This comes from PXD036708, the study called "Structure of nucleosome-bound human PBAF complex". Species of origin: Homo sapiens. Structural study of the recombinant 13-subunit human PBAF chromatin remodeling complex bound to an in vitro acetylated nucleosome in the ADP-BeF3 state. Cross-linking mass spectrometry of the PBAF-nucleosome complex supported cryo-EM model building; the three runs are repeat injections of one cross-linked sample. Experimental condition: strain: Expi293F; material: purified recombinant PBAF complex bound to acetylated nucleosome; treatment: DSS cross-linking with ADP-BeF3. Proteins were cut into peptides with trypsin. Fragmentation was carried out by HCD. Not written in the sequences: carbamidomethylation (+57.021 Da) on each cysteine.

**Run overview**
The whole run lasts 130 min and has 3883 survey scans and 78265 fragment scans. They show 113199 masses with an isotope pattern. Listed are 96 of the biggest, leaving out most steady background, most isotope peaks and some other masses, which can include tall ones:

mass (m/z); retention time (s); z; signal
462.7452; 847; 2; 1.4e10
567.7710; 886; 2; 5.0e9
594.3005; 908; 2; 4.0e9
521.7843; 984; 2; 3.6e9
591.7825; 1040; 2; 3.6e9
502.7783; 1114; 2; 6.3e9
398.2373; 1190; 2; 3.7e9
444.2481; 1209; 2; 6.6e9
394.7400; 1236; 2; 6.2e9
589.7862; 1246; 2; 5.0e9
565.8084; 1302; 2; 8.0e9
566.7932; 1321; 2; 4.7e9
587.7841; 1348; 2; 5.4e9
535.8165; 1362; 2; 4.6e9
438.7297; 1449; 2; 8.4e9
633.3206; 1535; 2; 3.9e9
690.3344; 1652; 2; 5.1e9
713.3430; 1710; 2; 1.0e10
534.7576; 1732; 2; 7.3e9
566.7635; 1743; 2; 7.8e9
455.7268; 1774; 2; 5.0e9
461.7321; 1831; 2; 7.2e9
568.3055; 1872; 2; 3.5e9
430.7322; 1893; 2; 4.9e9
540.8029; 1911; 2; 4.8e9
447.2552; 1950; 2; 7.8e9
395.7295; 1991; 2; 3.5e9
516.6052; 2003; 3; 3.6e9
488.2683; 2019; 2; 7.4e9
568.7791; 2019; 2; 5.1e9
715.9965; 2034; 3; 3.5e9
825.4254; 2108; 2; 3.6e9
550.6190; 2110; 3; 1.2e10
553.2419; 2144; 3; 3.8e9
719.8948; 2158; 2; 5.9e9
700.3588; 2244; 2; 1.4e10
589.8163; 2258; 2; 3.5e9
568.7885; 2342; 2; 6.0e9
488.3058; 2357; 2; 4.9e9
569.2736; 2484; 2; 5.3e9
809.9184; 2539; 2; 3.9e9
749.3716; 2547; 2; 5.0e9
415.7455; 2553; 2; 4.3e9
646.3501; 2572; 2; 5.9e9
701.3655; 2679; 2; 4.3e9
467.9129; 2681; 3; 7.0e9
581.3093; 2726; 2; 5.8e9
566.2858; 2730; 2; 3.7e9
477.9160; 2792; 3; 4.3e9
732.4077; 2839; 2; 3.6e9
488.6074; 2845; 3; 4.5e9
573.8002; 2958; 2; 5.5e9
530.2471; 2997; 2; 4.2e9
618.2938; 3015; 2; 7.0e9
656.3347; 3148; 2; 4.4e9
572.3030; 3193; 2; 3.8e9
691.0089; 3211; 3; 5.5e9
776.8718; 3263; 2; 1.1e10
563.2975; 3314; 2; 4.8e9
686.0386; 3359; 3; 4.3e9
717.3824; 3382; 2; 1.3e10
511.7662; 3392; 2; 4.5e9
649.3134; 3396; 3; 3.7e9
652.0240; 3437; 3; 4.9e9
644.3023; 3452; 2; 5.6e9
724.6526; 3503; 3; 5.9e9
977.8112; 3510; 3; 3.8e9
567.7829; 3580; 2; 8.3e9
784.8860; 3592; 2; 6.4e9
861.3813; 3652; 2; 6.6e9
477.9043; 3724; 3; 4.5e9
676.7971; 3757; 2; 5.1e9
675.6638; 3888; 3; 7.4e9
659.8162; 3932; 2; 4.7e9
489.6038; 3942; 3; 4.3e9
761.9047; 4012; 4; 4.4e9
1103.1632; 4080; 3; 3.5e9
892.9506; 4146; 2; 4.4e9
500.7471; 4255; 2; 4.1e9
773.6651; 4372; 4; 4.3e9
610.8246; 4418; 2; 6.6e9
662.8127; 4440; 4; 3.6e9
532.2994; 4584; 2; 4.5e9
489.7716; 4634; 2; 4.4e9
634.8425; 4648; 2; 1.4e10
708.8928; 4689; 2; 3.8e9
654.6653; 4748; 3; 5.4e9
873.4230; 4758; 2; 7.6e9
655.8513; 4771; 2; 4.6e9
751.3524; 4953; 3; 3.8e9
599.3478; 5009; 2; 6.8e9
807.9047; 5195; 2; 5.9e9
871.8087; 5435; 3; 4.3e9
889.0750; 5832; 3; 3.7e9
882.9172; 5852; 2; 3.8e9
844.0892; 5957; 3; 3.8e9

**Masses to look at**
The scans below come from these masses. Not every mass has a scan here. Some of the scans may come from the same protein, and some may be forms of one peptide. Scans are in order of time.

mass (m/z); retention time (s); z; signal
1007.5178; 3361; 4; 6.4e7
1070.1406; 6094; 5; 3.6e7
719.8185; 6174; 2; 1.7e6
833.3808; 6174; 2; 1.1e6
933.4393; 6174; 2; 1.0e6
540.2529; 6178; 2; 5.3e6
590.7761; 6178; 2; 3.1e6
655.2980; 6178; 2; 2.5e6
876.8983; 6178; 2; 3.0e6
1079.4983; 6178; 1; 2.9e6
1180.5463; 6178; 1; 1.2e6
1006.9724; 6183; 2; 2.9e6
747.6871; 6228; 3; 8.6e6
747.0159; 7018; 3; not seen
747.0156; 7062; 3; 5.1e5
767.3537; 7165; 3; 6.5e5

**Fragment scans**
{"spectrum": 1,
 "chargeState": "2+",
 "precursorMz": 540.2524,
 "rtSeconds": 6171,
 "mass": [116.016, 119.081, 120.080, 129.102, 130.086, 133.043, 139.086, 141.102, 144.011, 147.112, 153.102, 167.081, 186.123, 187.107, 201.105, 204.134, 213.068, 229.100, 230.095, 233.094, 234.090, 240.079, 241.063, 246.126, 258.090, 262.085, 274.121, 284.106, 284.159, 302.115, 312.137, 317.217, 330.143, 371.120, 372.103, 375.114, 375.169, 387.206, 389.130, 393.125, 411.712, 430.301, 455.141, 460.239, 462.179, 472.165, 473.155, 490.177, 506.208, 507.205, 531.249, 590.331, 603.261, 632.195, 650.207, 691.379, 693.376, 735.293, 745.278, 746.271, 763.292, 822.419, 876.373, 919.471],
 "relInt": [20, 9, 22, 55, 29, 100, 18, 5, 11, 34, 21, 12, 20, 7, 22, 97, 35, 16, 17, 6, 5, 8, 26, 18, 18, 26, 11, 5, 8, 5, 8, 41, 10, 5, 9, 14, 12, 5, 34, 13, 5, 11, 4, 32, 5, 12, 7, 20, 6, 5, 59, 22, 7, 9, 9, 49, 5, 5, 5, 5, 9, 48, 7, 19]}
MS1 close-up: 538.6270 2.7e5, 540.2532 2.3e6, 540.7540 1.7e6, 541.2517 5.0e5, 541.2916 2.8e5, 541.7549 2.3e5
Interpretation: CPMTCILGK (99%)
Source protein: Protein polybromo-1 (PBRM1, Q86U86)
Assignments: {"y1-H2O": 129.102, "y1-NH3": 130.086, "a1": 133.043, "y1": 147.112, "y2-H2O": 186.123, "y2-NH3": 187.107, "internal PM-CO": 201.105, "y2": 204.134, "internal PM": 229.100, "a2": 230.095, "internal MT": 233.094, "internal TC-CO": 234.090, "b2-H2O": 240.079, "internal CI-CO": 246.126, "b2": 258.090, "internal TC": 262.085, "internal CI": 274.121, "y3": 317.217, "b3-H2O": 371.120, "internal MTC-H2O": 375.114, "internal TCI": 375.169, "internal CIL": 387.206, "b3": 389.130, "internal MTC": 393.125, "y7²⁺": 411.712, "y4": 430.301, "y8²⁺": 460.239, "a4": 462.179, "b4-H2O": 472.165, "b4": 490.177, "internal MTCI": 506.208, "precursor-H2O²⁺": 531.249, "y5": 590.331, "internal PMTCI": 603.261, "b5-H2O": 632.195, "b5": 650.207, "y6": 691.379, "a6": 735.293, "b6-H2O": 745.278, "b6": 763.292, "y7": 822.419, "b7": 876.373, "y8": 919.471}

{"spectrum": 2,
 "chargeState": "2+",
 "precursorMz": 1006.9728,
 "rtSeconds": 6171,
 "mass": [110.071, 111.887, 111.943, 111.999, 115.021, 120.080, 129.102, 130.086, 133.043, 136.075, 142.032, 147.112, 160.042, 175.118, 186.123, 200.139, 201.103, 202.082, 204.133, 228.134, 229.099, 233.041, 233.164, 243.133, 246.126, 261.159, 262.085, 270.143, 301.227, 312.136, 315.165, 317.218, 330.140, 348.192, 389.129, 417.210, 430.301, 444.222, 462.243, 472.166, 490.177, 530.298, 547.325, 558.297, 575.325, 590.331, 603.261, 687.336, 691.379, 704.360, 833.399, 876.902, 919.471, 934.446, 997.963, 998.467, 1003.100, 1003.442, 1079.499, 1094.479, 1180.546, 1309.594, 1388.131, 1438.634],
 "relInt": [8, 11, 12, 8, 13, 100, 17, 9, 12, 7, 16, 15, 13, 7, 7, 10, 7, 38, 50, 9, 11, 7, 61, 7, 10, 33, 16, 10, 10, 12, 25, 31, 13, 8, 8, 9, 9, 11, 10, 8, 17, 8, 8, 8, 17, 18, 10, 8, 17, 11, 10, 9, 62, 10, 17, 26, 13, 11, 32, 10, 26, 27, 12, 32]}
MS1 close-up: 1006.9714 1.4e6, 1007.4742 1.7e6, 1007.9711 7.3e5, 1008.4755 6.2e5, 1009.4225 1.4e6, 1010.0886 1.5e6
Compared with scan 1, this peptide measures about 933.44 Da heavier. The peaks in common include scan 1's y1, y2, y3, y4, y5, y6 and y8.
Interpretation: FLSNLEETCPMTCILGK (99%)
Source protein: Protein polybromo-1 (PBRM1, Q86U86)
Assignments: {"F immonium": 120.080, "y1-H2O": 129.102, "y1-NH3": 130.086, "C(cam) immonium": 133.043, "y1": 147.112, "y2-H2O": 186.123, "internal NL-CO": 200.139, "internal PM-CO": 201.103, "internal SN": 202.082, "y2": 204.133, "internal NL": 228.134, "internal PM": 229.099, "a2": 233.164, "internal LE": 243.133, "b2": 261.159, "internal TC": 262.085, "internal LSN": 315.165, "y3": 317.218, "b3": 348.192, "internal CPM": 389.129, "y4": 430.301, "b4-H2O": 444.222, "internal TCPM": 490.177, "a5": 547.325, "b5-NH3": 558.297, "b5": 575.325, "y5": 590.331, "internal PMTCI": 603.261, "b6-NH3": 687.336, "y6": 691.379, "b6": 704.360, "b7": 833.399, "y15²⁺": 876.902, "y8": 919.471, "b8": 934.446, "precursor-H2O²⁺": 997.963, "precursor-NH3²⁺": 998.467, "y9": 1079.499, "b9": 1094.479, "y10": 1180.546, "y11": 1309.594, "y12": 1438.634}

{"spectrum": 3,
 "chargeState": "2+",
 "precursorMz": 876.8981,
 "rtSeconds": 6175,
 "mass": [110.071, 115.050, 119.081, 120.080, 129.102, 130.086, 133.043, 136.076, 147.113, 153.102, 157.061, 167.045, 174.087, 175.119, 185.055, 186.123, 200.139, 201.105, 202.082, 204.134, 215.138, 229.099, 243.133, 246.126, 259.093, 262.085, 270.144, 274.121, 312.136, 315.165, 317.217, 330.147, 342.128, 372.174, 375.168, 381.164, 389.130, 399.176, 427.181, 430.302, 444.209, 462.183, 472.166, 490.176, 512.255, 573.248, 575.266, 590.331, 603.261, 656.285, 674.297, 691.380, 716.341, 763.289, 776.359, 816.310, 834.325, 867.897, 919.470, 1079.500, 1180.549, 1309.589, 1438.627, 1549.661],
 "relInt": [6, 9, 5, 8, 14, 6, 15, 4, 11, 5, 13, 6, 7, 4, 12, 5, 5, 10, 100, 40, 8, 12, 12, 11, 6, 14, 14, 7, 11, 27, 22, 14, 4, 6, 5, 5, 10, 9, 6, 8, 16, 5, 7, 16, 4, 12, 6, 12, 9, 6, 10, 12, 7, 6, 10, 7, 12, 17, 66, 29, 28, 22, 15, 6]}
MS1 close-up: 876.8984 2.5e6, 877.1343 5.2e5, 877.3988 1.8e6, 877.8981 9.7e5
Relative to scan 2, this peptide measures about 260.15 Da lighter. Shared peaks include that scan's y4, y5, y6, y8, y9, y10, y11 and y12. Shifted by that mass: scan 2's b6 to 444.209 (b4 here), b7 to 573.248 (b5 here), b8 to 674.297 (b6 here), b9 to 834.325 (b7 here).
Interpretation: SNLEETCPMTCILGK (99%)
Source protein: Protein polybromo-1 (PBRM1, Q86U86)
Assignments: {"y1-H2O": 129.102, "y1-NH3": 130.086, "C(cam) immonium": 133.043, "y1": 147.113, "a2": 174.087, "b2-NH3": 185.055, "y2-H2O": 186.123, "internal PM-CO": 201.105, "b2": 202.082, "y2": 204.134, "internal LE-CO": 215.138, "internal PM": 229.099, "internal LE": 243.133, "internal CI-CO": 246.126, "internal EE": 259.093, "internal TC": 262.085, "internal CI": 274.121, "internal PMT-H2O": 312.136, "b3": 315.165, "y3": 317.217, "internal PMT": 330.147, "internal LEE": 372.174, "internal TCI": 375.168, "internal CPM": 389.130, "b4-NH3": 427.181, "y4": 430.302, "b4": 444.209, "internal TCPM": 490.176, "b5": 573.248, "y5": 590.331, "internal PMTCI": 603.261, "b6-H2O": 656.285, "b6": 674.297, "y6": 691.380, "internal PMTCIL": 716.341, "y13²⁺": 776.359, "b7-H2O": 816.310, "b7": 834.325, "precursor-H2O²⁺": 867.897, "y8": 919.470, "y9": 1079.500, "y10": 1180.549, "y11": 1309.589, "y12": 1438.627, "b13": 1549.661}

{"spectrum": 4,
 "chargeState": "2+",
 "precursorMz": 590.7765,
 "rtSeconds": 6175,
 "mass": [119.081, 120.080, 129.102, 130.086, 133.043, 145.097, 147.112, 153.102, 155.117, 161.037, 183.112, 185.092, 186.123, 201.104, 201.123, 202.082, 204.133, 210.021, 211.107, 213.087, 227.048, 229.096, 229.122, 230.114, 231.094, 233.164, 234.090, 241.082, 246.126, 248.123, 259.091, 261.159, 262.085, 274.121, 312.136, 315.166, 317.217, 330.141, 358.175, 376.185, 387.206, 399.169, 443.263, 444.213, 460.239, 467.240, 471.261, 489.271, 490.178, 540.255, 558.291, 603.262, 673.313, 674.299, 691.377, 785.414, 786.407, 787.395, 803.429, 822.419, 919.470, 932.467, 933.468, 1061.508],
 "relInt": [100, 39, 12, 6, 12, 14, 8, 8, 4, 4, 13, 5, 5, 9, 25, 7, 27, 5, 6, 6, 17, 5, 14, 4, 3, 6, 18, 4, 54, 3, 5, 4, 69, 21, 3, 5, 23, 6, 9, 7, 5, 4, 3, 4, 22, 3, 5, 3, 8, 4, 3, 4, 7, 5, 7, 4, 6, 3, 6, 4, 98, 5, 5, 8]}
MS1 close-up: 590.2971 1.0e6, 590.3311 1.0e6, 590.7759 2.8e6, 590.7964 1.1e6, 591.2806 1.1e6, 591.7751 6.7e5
Against scan 1, the neutral mass is about 101.05 Da heavier. The two peak together, so the shorter may have broken off the longer in the ion source. Shared peaks include that scan's y1, y2, y3, y6, y7, y8 and y8²⁺. Moved by the same mass: scan 1's b3 to 490.178 (b4 here).
Interpretation: TCPMTCILGK (99%)
Source protein: Protein polybromo-1 (PBRM1, Q86U86)
Assignments: {"y1-H2O": 129.102, "y1-NH3": 130.086, "C(cam) immonium": 133.043, "y1": 147.112, "y2-H2O": 186.123, "y2": 204.133, "a2": 234.090, "b2": 262.085, "y3": 317.217, "internal CIL": 387.206, "y8²⁺": 460.239, "b4": 490.178, "y9²⁺": 540.255, "internal PMTCI": 603.262, "y6": 691.377, "y7": 822.419, "y8": 919.470}

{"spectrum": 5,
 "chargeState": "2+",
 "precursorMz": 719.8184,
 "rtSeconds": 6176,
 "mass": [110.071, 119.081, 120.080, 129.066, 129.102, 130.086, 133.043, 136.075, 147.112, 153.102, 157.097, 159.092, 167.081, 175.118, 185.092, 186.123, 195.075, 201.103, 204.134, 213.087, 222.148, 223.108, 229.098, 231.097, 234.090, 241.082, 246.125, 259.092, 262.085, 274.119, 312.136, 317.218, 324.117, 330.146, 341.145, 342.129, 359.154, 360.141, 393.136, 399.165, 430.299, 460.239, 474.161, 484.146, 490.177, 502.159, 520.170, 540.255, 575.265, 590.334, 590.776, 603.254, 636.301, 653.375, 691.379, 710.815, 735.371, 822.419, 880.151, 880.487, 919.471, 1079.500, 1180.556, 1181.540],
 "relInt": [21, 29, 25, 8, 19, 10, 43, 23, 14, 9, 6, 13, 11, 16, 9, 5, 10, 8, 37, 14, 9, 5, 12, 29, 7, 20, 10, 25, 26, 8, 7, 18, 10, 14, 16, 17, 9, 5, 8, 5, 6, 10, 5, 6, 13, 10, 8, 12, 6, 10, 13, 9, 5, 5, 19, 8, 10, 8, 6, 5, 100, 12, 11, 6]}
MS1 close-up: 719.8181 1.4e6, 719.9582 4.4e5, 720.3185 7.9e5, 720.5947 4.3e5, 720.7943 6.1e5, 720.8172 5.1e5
Against scan 4, the neutral mass is about 258.08 Da heavier. The peaks in common include that scan's y1, y2, y3, y6, y7, y8, y8²⁺ and y9²⁺. Moved by the same mass: scan 4's b2 to 520.170 (b4 here).
Interpretation: EETCPMTCILGK (99%)
Source protein: Protein polybromo-1 (PBRM1, Q86U86)
Assignments: {"y1-H2O": 129.102, "y1-NH3": 130.086, "C(cam) immonium": 133.043, "y1": 147.112, "y2-H2O": 186.123, "internal PM-CO": 201.103, "y2": 204.134, "internal PM": 229.098, "a2": 231.097, "internal TC-CO": 234.090, "b2-H2O": 241.082, "internal CI-CO": 246.125, "b2": 259.092, "internal TC": 262.085, "internal CI": 274.119, "internal PMT-H2O": 312.136, "y3": 317.218, "internal PMT": 330.146, "b3-H2O": 342.129, "b3": 360.141, "y4": 430.299, "y8²⁺": 460.239, "internal TCPM": 490.177, "b4-H2O": 502.159, "b4": 520.170, "y9²⁺": 540.255, "y5": 590.334, "y10²⁺": 590.776, "y6": 691.379, "precursor-H2O²⁺": 710.815, "y7": 822.419, "y8": 919.471, "y9": 1079.500, "y10": 1180.556}

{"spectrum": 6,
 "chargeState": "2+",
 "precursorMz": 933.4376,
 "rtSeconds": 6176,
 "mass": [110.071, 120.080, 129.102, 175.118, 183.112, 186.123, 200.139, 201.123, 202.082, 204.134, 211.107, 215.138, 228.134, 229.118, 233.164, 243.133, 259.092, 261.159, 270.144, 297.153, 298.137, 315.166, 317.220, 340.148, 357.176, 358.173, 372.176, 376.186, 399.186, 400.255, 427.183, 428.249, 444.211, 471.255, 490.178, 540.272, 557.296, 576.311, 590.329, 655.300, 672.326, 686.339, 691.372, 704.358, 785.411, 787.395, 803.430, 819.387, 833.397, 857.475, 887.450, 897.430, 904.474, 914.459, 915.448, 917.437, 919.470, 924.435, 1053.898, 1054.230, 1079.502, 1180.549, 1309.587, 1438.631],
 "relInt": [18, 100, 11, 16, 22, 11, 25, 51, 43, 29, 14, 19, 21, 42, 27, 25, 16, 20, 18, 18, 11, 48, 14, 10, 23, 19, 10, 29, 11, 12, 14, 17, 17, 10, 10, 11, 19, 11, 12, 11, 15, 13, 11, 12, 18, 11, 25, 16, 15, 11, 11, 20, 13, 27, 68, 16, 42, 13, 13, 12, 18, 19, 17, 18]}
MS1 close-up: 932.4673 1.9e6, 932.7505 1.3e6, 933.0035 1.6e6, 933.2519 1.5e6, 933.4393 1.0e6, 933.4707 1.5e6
Against scan 3, the neutral mass is about 113.08 Da heavier. The peaks in common include scan 3's y3, y5, y6, y8, y9, y10, y11 and y12. Moved by the same mass: that scan's b2 to 315.166 (b3 here), b3 to 428.249 (b4 here), b4 to 557.296 (b5 here), b5 to 686.339 (b6 here).
Interpretation: LSNLEETCPMTCILGK (99%)
Source protein: Protein polybromo-1 (PBRM1, Q86U86)
Assignments: {"y1-H2O": 129.102, "b2-H2O": 183.112, "y2-H2O": 186.123, "b2": 201.123, "y2": 204.134, "b3-H2O": 297.153, "b3-NH3": 298.137, "b3": 315.166, "y3": 317.220, "internal NLE": 357.176, "internal LEE": 372.176, "a4": 400.255, "b4": 428.249, "internal SNLE": 444.211, "internal TCPM": 490.178, "b5-NH3": 540.272, "b5": 557.296, "y5": 590.329, "y11²⁺": 655.300, "b6": 686.339, "y6": 691.372, "y8": 919.470, "precursor-H2O²⁺": 924.435, "y9": 1079.502, "y10": 1180.549, "y11": 1309.587, "y12": 1438.631}

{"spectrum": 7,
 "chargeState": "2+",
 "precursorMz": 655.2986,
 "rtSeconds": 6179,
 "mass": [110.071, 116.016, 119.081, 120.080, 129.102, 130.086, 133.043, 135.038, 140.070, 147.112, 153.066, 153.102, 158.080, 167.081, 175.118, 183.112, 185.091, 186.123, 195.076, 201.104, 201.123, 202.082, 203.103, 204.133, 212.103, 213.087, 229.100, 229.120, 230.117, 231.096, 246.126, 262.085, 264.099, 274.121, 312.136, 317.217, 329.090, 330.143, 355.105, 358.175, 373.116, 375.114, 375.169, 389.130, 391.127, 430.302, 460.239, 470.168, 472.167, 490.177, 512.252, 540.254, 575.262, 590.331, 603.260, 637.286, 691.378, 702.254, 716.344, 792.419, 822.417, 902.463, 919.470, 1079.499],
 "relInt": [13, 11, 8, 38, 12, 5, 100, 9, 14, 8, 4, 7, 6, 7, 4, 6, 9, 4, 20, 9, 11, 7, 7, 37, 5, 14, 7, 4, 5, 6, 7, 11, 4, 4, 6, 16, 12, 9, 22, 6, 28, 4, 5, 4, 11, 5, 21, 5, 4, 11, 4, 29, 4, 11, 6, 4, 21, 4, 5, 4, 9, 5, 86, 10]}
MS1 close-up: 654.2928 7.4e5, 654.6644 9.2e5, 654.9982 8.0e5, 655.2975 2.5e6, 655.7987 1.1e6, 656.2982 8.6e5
Compared with scan 5, the neutral mass is about 129.04 Da lighter. Shared peaks include scan 5's y4, y5, y6, y7, y8, y8²⁺, y9 and y9²⁺. Moved by the same mass: scan 5's b3 to 231.096 (b2 here), b4 to 391.127 (b3 here).
Interpretation: ETCPMTCILGK (99%)
Source protein: Protein polybromo-1 (PBRM1, Q86U86)
Assignments: {"y1-H2O": 129.102, "y1-NH3": 130.086, "C(cam) immonium": 133.043, "y1": 147.112, "y2-H2O": 186.123, "internal PM-CO": 201.104, "a2": 203.103, "y2": 204.133, "b2-H2O": 213.087, "internal PM": 229.100, "b2": 231.096, "internal CI-CO": 246.126, "internal TC": 262.085, "internal CI": 274.121, "y3": 317.217, "b3-H2O": 373.116, "internal TCI": 375.169, "internal CPM": 389.130, "b3": 391.127, "y4": 430.302, "y8²⁺": 460.239, "b4-H2O": 470.168, "internal TCPM": 490.177, "y9²⁺": 540.254, "y5": 590.331, "internal PMTCI": 603.260, "y6": 691.378, "b6-H2O": 702.254, "internal PMTCIL": 716.344, "y7": 822.417, "y8": 919.470, "y9": 1079.499}

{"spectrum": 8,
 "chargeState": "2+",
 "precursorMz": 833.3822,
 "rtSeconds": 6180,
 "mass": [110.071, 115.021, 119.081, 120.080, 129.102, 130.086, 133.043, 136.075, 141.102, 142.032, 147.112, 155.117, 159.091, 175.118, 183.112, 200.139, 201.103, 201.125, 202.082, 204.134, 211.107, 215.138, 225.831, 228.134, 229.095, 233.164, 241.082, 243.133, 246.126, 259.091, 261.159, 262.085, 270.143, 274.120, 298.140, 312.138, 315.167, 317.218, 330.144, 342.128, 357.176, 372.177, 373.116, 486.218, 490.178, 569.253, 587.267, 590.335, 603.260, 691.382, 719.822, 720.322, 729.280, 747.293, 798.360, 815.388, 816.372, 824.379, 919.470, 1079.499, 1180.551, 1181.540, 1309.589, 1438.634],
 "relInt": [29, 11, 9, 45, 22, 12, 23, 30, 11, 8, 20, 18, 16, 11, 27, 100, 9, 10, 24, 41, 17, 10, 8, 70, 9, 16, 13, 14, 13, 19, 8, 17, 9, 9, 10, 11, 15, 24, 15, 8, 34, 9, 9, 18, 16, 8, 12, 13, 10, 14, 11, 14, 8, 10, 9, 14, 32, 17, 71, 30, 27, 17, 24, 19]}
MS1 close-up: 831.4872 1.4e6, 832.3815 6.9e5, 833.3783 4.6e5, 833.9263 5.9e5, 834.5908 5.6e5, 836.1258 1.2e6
Relative to scan 3, this peptide measures about 87.03 Da lighter. Recurring here: scan 3's y3, y5, y6, y8, y9, y10, y11 and y12. Shifted by that mass: scan 3's b3 to 228.134 (b2 here), b4 to 357.176 (b3 here), b5 to 486.218 (b4 here), b6 to 587.267 (b5 here), b7 to 747.293 (b6 here).
Interpretation: NLEETCPMTCILGK (99%)
Source protein: Protein polybromo-1 (PBRM1, Q86U86)
Assignments: {"y1-H2O": 129.102, "y1-NH3": 130.086, "C(cam) immonium": 133.043, "y1": 147.112, "a2": 200.139, "y2": 204.134, "b2-NH3": 211.107, "internal LE-CO": 215.138, "b2": 228.134, "internal EE-H2O": 241.082, "internal LE": 243.133, "internal CI-CO": 246.126, "internal EE": 259.091, "internal TC": 262.085, "internal CI": 274.120, "y3": 317.218, "b3": 357.176, "internal LEE": 372.177, "b4": 486.218, "internal TCPM": 490.178, "b5-H2O": 569.253, "b5": 587.267, "y5": 590.335, "internal PMTCI": 603.260, "y6": 691.382, "y12²⁺": 719.822, "y12²⁺ isotope": 720.322, "b6-H2O": 729.280, "b6": 747.293, "precursor-H2O²⁺": 824.379, "y8": 919.470, "y9": 1079.499, "y10": 1180.551, "y11": 1309.589, "y12": 1438.634}

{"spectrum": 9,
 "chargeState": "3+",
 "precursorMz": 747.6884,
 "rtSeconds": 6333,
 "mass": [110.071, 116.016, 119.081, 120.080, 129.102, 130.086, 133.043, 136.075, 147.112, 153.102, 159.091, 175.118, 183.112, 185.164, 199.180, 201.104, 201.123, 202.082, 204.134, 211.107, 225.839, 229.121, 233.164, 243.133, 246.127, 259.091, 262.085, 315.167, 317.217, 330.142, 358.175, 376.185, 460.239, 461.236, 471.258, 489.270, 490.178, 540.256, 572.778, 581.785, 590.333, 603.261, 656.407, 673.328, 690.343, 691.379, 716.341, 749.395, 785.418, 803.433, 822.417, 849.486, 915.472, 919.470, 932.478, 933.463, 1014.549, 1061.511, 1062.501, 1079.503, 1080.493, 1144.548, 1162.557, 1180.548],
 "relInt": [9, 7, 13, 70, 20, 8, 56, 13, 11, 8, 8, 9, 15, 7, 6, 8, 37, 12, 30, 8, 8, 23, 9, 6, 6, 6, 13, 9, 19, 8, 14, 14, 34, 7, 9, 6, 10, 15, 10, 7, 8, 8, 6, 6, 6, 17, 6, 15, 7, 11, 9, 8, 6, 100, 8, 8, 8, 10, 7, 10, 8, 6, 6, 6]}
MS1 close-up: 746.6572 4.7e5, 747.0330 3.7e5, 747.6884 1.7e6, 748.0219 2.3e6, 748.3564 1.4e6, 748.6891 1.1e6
Against scan 2, this peptide measures about 228.11 Da heavier. The peaks in common include that scan's y1, y2, y3, y5, y6, y8, y9 and y10. Shifted by that mass: that scan's b2 to 489.270 (b4 here), b5 to 803.433 (b7 here), b6 to 932.478 (b8 here), b7 to 1061.511 (b9 here), b8 to 1162.557 (b10 here).
Interpretation: EVFLSNLEETCPMTCILGK (99%)
Source protein: Protein polybromo-1 (PBRM1, Q86U86)
Assignments: {"F immonium": 120.080, "y1-H2O": 129.102, "y1-NH3": 130.086, "C(cam) immonium": 133.043, "y1": 147.112, "a2": 201.123, "internal SN": 202.082, "y2": 204.134, "b2-H2O": 211.107, "b2": 229.121, "internal LE": 243.133, "internal EE": 259.091, "internal TC": 262.085, "internal LSN": 315.167, "y3": 317.217, "b3-H2O": 358.175, "b3": 376.185, "y8²⁺": 460.239, "b4-H2O": 471.258, "b4": 489.270, "internal TCPM": 490.178, "y9²⁺": 540.256, "y5": 590.333, "internal PMTCI": 603.261, "b6": 690.343, "y6": 691.379, "internal PMTCIL": 716.341, "b7-H2O": 785.418, "b7": 803.433, "y7": 822.417, "y8": 919.470, "b8": 932.478, "b9": 1061.511, "y9": 1079.503, "b10-H2O": 1144.548, "b10": 1162.557, "y10": 1180.548}

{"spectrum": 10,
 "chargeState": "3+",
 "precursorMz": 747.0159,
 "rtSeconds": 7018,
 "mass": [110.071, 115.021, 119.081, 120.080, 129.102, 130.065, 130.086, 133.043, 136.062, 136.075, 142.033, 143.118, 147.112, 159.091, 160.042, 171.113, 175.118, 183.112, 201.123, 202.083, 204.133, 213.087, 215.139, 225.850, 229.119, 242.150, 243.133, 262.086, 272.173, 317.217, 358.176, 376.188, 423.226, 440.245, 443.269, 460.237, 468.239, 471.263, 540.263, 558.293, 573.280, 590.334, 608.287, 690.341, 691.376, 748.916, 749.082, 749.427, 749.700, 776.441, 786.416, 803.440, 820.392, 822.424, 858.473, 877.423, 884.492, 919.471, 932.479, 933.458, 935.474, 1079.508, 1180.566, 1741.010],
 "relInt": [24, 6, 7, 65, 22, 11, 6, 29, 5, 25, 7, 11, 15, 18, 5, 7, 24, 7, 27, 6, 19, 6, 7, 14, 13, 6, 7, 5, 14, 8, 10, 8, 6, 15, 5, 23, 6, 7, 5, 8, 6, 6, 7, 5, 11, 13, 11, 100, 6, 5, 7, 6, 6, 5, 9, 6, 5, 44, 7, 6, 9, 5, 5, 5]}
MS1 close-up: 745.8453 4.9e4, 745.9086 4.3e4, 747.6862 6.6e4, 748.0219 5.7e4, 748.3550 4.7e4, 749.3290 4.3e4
Interpretation: unassigned

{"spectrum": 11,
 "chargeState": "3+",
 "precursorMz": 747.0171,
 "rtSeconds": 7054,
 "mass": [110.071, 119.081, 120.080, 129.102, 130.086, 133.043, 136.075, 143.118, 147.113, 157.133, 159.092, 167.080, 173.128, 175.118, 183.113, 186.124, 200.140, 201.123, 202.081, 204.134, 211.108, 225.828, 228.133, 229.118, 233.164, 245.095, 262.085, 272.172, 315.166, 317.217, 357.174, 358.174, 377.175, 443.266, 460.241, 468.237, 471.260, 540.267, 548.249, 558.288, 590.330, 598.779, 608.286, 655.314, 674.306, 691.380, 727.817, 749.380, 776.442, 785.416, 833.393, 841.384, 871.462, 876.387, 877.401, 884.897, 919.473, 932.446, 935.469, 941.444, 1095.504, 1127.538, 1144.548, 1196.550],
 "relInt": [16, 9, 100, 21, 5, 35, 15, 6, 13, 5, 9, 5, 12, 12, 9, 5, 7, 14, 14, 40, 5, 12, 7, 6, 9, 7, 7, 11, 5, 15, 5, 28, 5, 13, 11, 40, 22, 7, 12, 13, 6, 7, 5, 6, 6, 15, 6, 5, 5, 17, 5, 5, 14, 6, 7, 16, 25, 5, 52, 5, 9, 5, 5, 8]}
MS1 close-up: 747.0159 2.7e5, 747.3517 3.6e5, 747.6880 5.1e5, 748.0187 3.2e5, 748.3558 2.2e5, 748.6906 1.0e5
Against scan 9, this peptide measures about 2.01 Da lighter. Recurring here: scan 9's y1, y2, y3, y5 and y6.
Interpretation: [Glu->pyro-Glu]-EVFLSNLEETCPM[Oxidation]TCILGK (60%)
Source protein: Protein polybromo-1 (PBRM1, Q86U86), if the peptide is right
Assignments: {"F immonium": 120.080, "y1-H2O": 129.102, "y1-NH3": 130.086, "C(cam) immonium": 133.043, "y1": 147.113, "internal LS-CO": 173.128, "a2": 183.113, "y2-H2O": 186.124, "internal NL-CO": 200.140, "internal LS": 201.123, "internal SN": 202.081, "y2": 204.134, "b2": 211.108, "internal NL": 228.133, "internal PM[Oxidation]": 245.095, "internal TC": 262.085, "internal LSN": 315.166, "y3": 317.217, "internal NLE": 357.174, "b3": 358.174, "a4": 443.266, "y8²⁺": 468.237, "b4": 471.260, "y9²⁺": 548.249, "b5": 558.288, "y5": 590.330, "y10²⁺": 598.779, "b6-NH3": 655.314, "y6": 691.380, "y12²⁺": 727.817, "b7": 785.416, "y14²⁺": 841.384, "y15-NH3²⁺": 876.387, "y15²⁺": 884.897, "y16-H2O²⁺": 932.446, "y8": 935.469, "y16²⁺": 941.444, "y9": 1095.504, "b10-NH3": 1127.538, "b10": 1144.548, "y10": 1196.550}

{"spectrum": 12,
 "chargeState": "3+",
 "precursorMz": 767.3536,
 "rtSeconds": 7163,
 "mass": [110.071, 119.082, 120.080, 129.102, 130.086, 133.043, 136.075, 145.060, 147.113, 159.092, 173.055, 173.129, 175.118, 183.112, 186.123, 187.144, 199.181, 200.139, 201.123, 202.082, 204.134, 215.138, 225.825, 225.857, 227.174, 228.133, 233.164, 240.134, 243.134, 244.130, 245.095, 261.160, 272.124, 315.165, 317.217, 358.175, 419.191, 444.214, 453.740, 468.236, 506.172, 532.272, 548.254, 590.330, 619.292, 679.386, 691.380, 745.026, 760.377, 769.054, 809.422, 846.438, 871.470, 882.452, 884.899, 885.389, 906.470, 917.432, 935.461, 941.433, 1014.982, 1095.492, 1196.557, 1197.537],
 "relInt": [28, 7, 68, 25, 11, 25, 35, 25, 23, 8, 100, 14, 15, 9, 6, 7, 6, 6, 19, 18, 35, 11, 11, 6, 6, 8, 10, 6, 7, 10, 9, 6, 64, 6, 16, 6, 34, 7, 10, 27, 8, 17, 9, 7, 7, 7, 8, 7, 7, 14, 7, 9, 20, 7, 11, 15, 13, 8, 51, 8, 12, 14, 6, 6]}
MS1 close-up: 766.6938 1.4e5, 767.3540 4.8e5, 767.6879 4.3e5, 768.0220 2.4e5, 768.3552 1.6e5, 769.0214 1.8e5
Against scan 9, this peptide measures about 59.00 Da heavier. The peaks in common include that scan's y1, y2, y3, y5 and y6.
Interpretation: [Carbamyl]-EVFLSNLEETCPM[Oxidation]TCILGK (90%)
Source protein: Protein polybromo-1 (PBRM1, Q86U86)
Assignments: {"F immonium": 120.080, "y1-H2O": 129.102, "y1-NH3": 130.086, "C(cam) immonium": 133.043, "a1": 145.060, "y1": 147.113, "b1": 173.055, "internal LS-CO": 173.129, "internal LS-H2O": 183.112, "y2-H2O": 186.123, "internal IL-CO": 199.181, "internal NL-CO": 200.139, "internal LS": 201.123, "internal SN": 202.082, "y2": 204.134, "internal LE-CO": 215.138, "internal IL": 227.174, "internal NL": 228.133, "internal FL-CO": 233.164, "internal LE": 243.134, "a2": 244.130, "internal PM[Oxidation]": 245.095, "internal FL": 261.160, "b2": 272.124, "internal LSN": 315.165, "y3": 317.217, "b3": 419.191, "y8²⁺": 468.236, "internal TCPM[Oxidation]": 506.172, "b4": 532.272, "y9²⁺": 548.254, "y5": 590.330, "y6": 691.380, "b7": 846.438, "y8-CH4SO": 871.470, "y15²⁺": 884.899, "y8": 935.461, "y16²⁺": 941.433, "y17²⁺": 1014.982, "y9": 1095.492, "y10": 1196.557}

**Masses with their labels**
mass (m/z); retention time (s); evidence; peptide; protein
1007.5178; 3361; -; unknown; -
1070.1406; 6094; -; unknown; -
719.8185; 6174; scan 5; EETCPMTCILGK; PBRM1
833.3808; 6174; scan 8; NLEETCPMTCILGK; PBRM1
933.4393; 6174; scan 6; LSNLEETCPMTCILGK; PBRM1
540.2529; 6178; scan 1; CPMTCILGK; PBRM1
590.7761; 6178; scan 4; TCPMTCILGK; PBRM1
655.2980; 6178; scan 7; ETCPMTCILGK; PBRM1
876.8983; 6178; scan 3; SNLEETCPMTCILGK; PBRM1
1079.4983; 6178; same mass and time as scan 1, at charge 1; CPMTCILGK; PBRM1
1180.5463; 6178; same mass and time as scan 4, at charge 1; TCPMTCILGK; PBRM1
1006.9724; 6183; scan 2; FLSNLEETCPMTCILGK; PBRM1
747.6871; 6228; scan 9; EVFLSNLEETCPMTCILGK; PBRM1
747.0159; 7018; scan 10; unknown; -
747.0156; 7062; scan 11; [Glu->pyro-Glu]-EVFLSNLEETCPM[Oxidation]TCILGK (uncertain); PBRM1, if the peptide is right
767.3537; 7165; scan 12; [Carbamyl]-EVFLSNLEETCPM[Oxidation]TCILGK; PBRM1

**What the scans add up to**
- Scans 1, 2, 3, 4, 5, 6, 7, 8, 9 and 12: 9 peptides of Protein polybromo-1 (PBRM1, Q86U86). These scans cover residues 1214-1232 of its 1689 residues. Scan 11 may belong here too.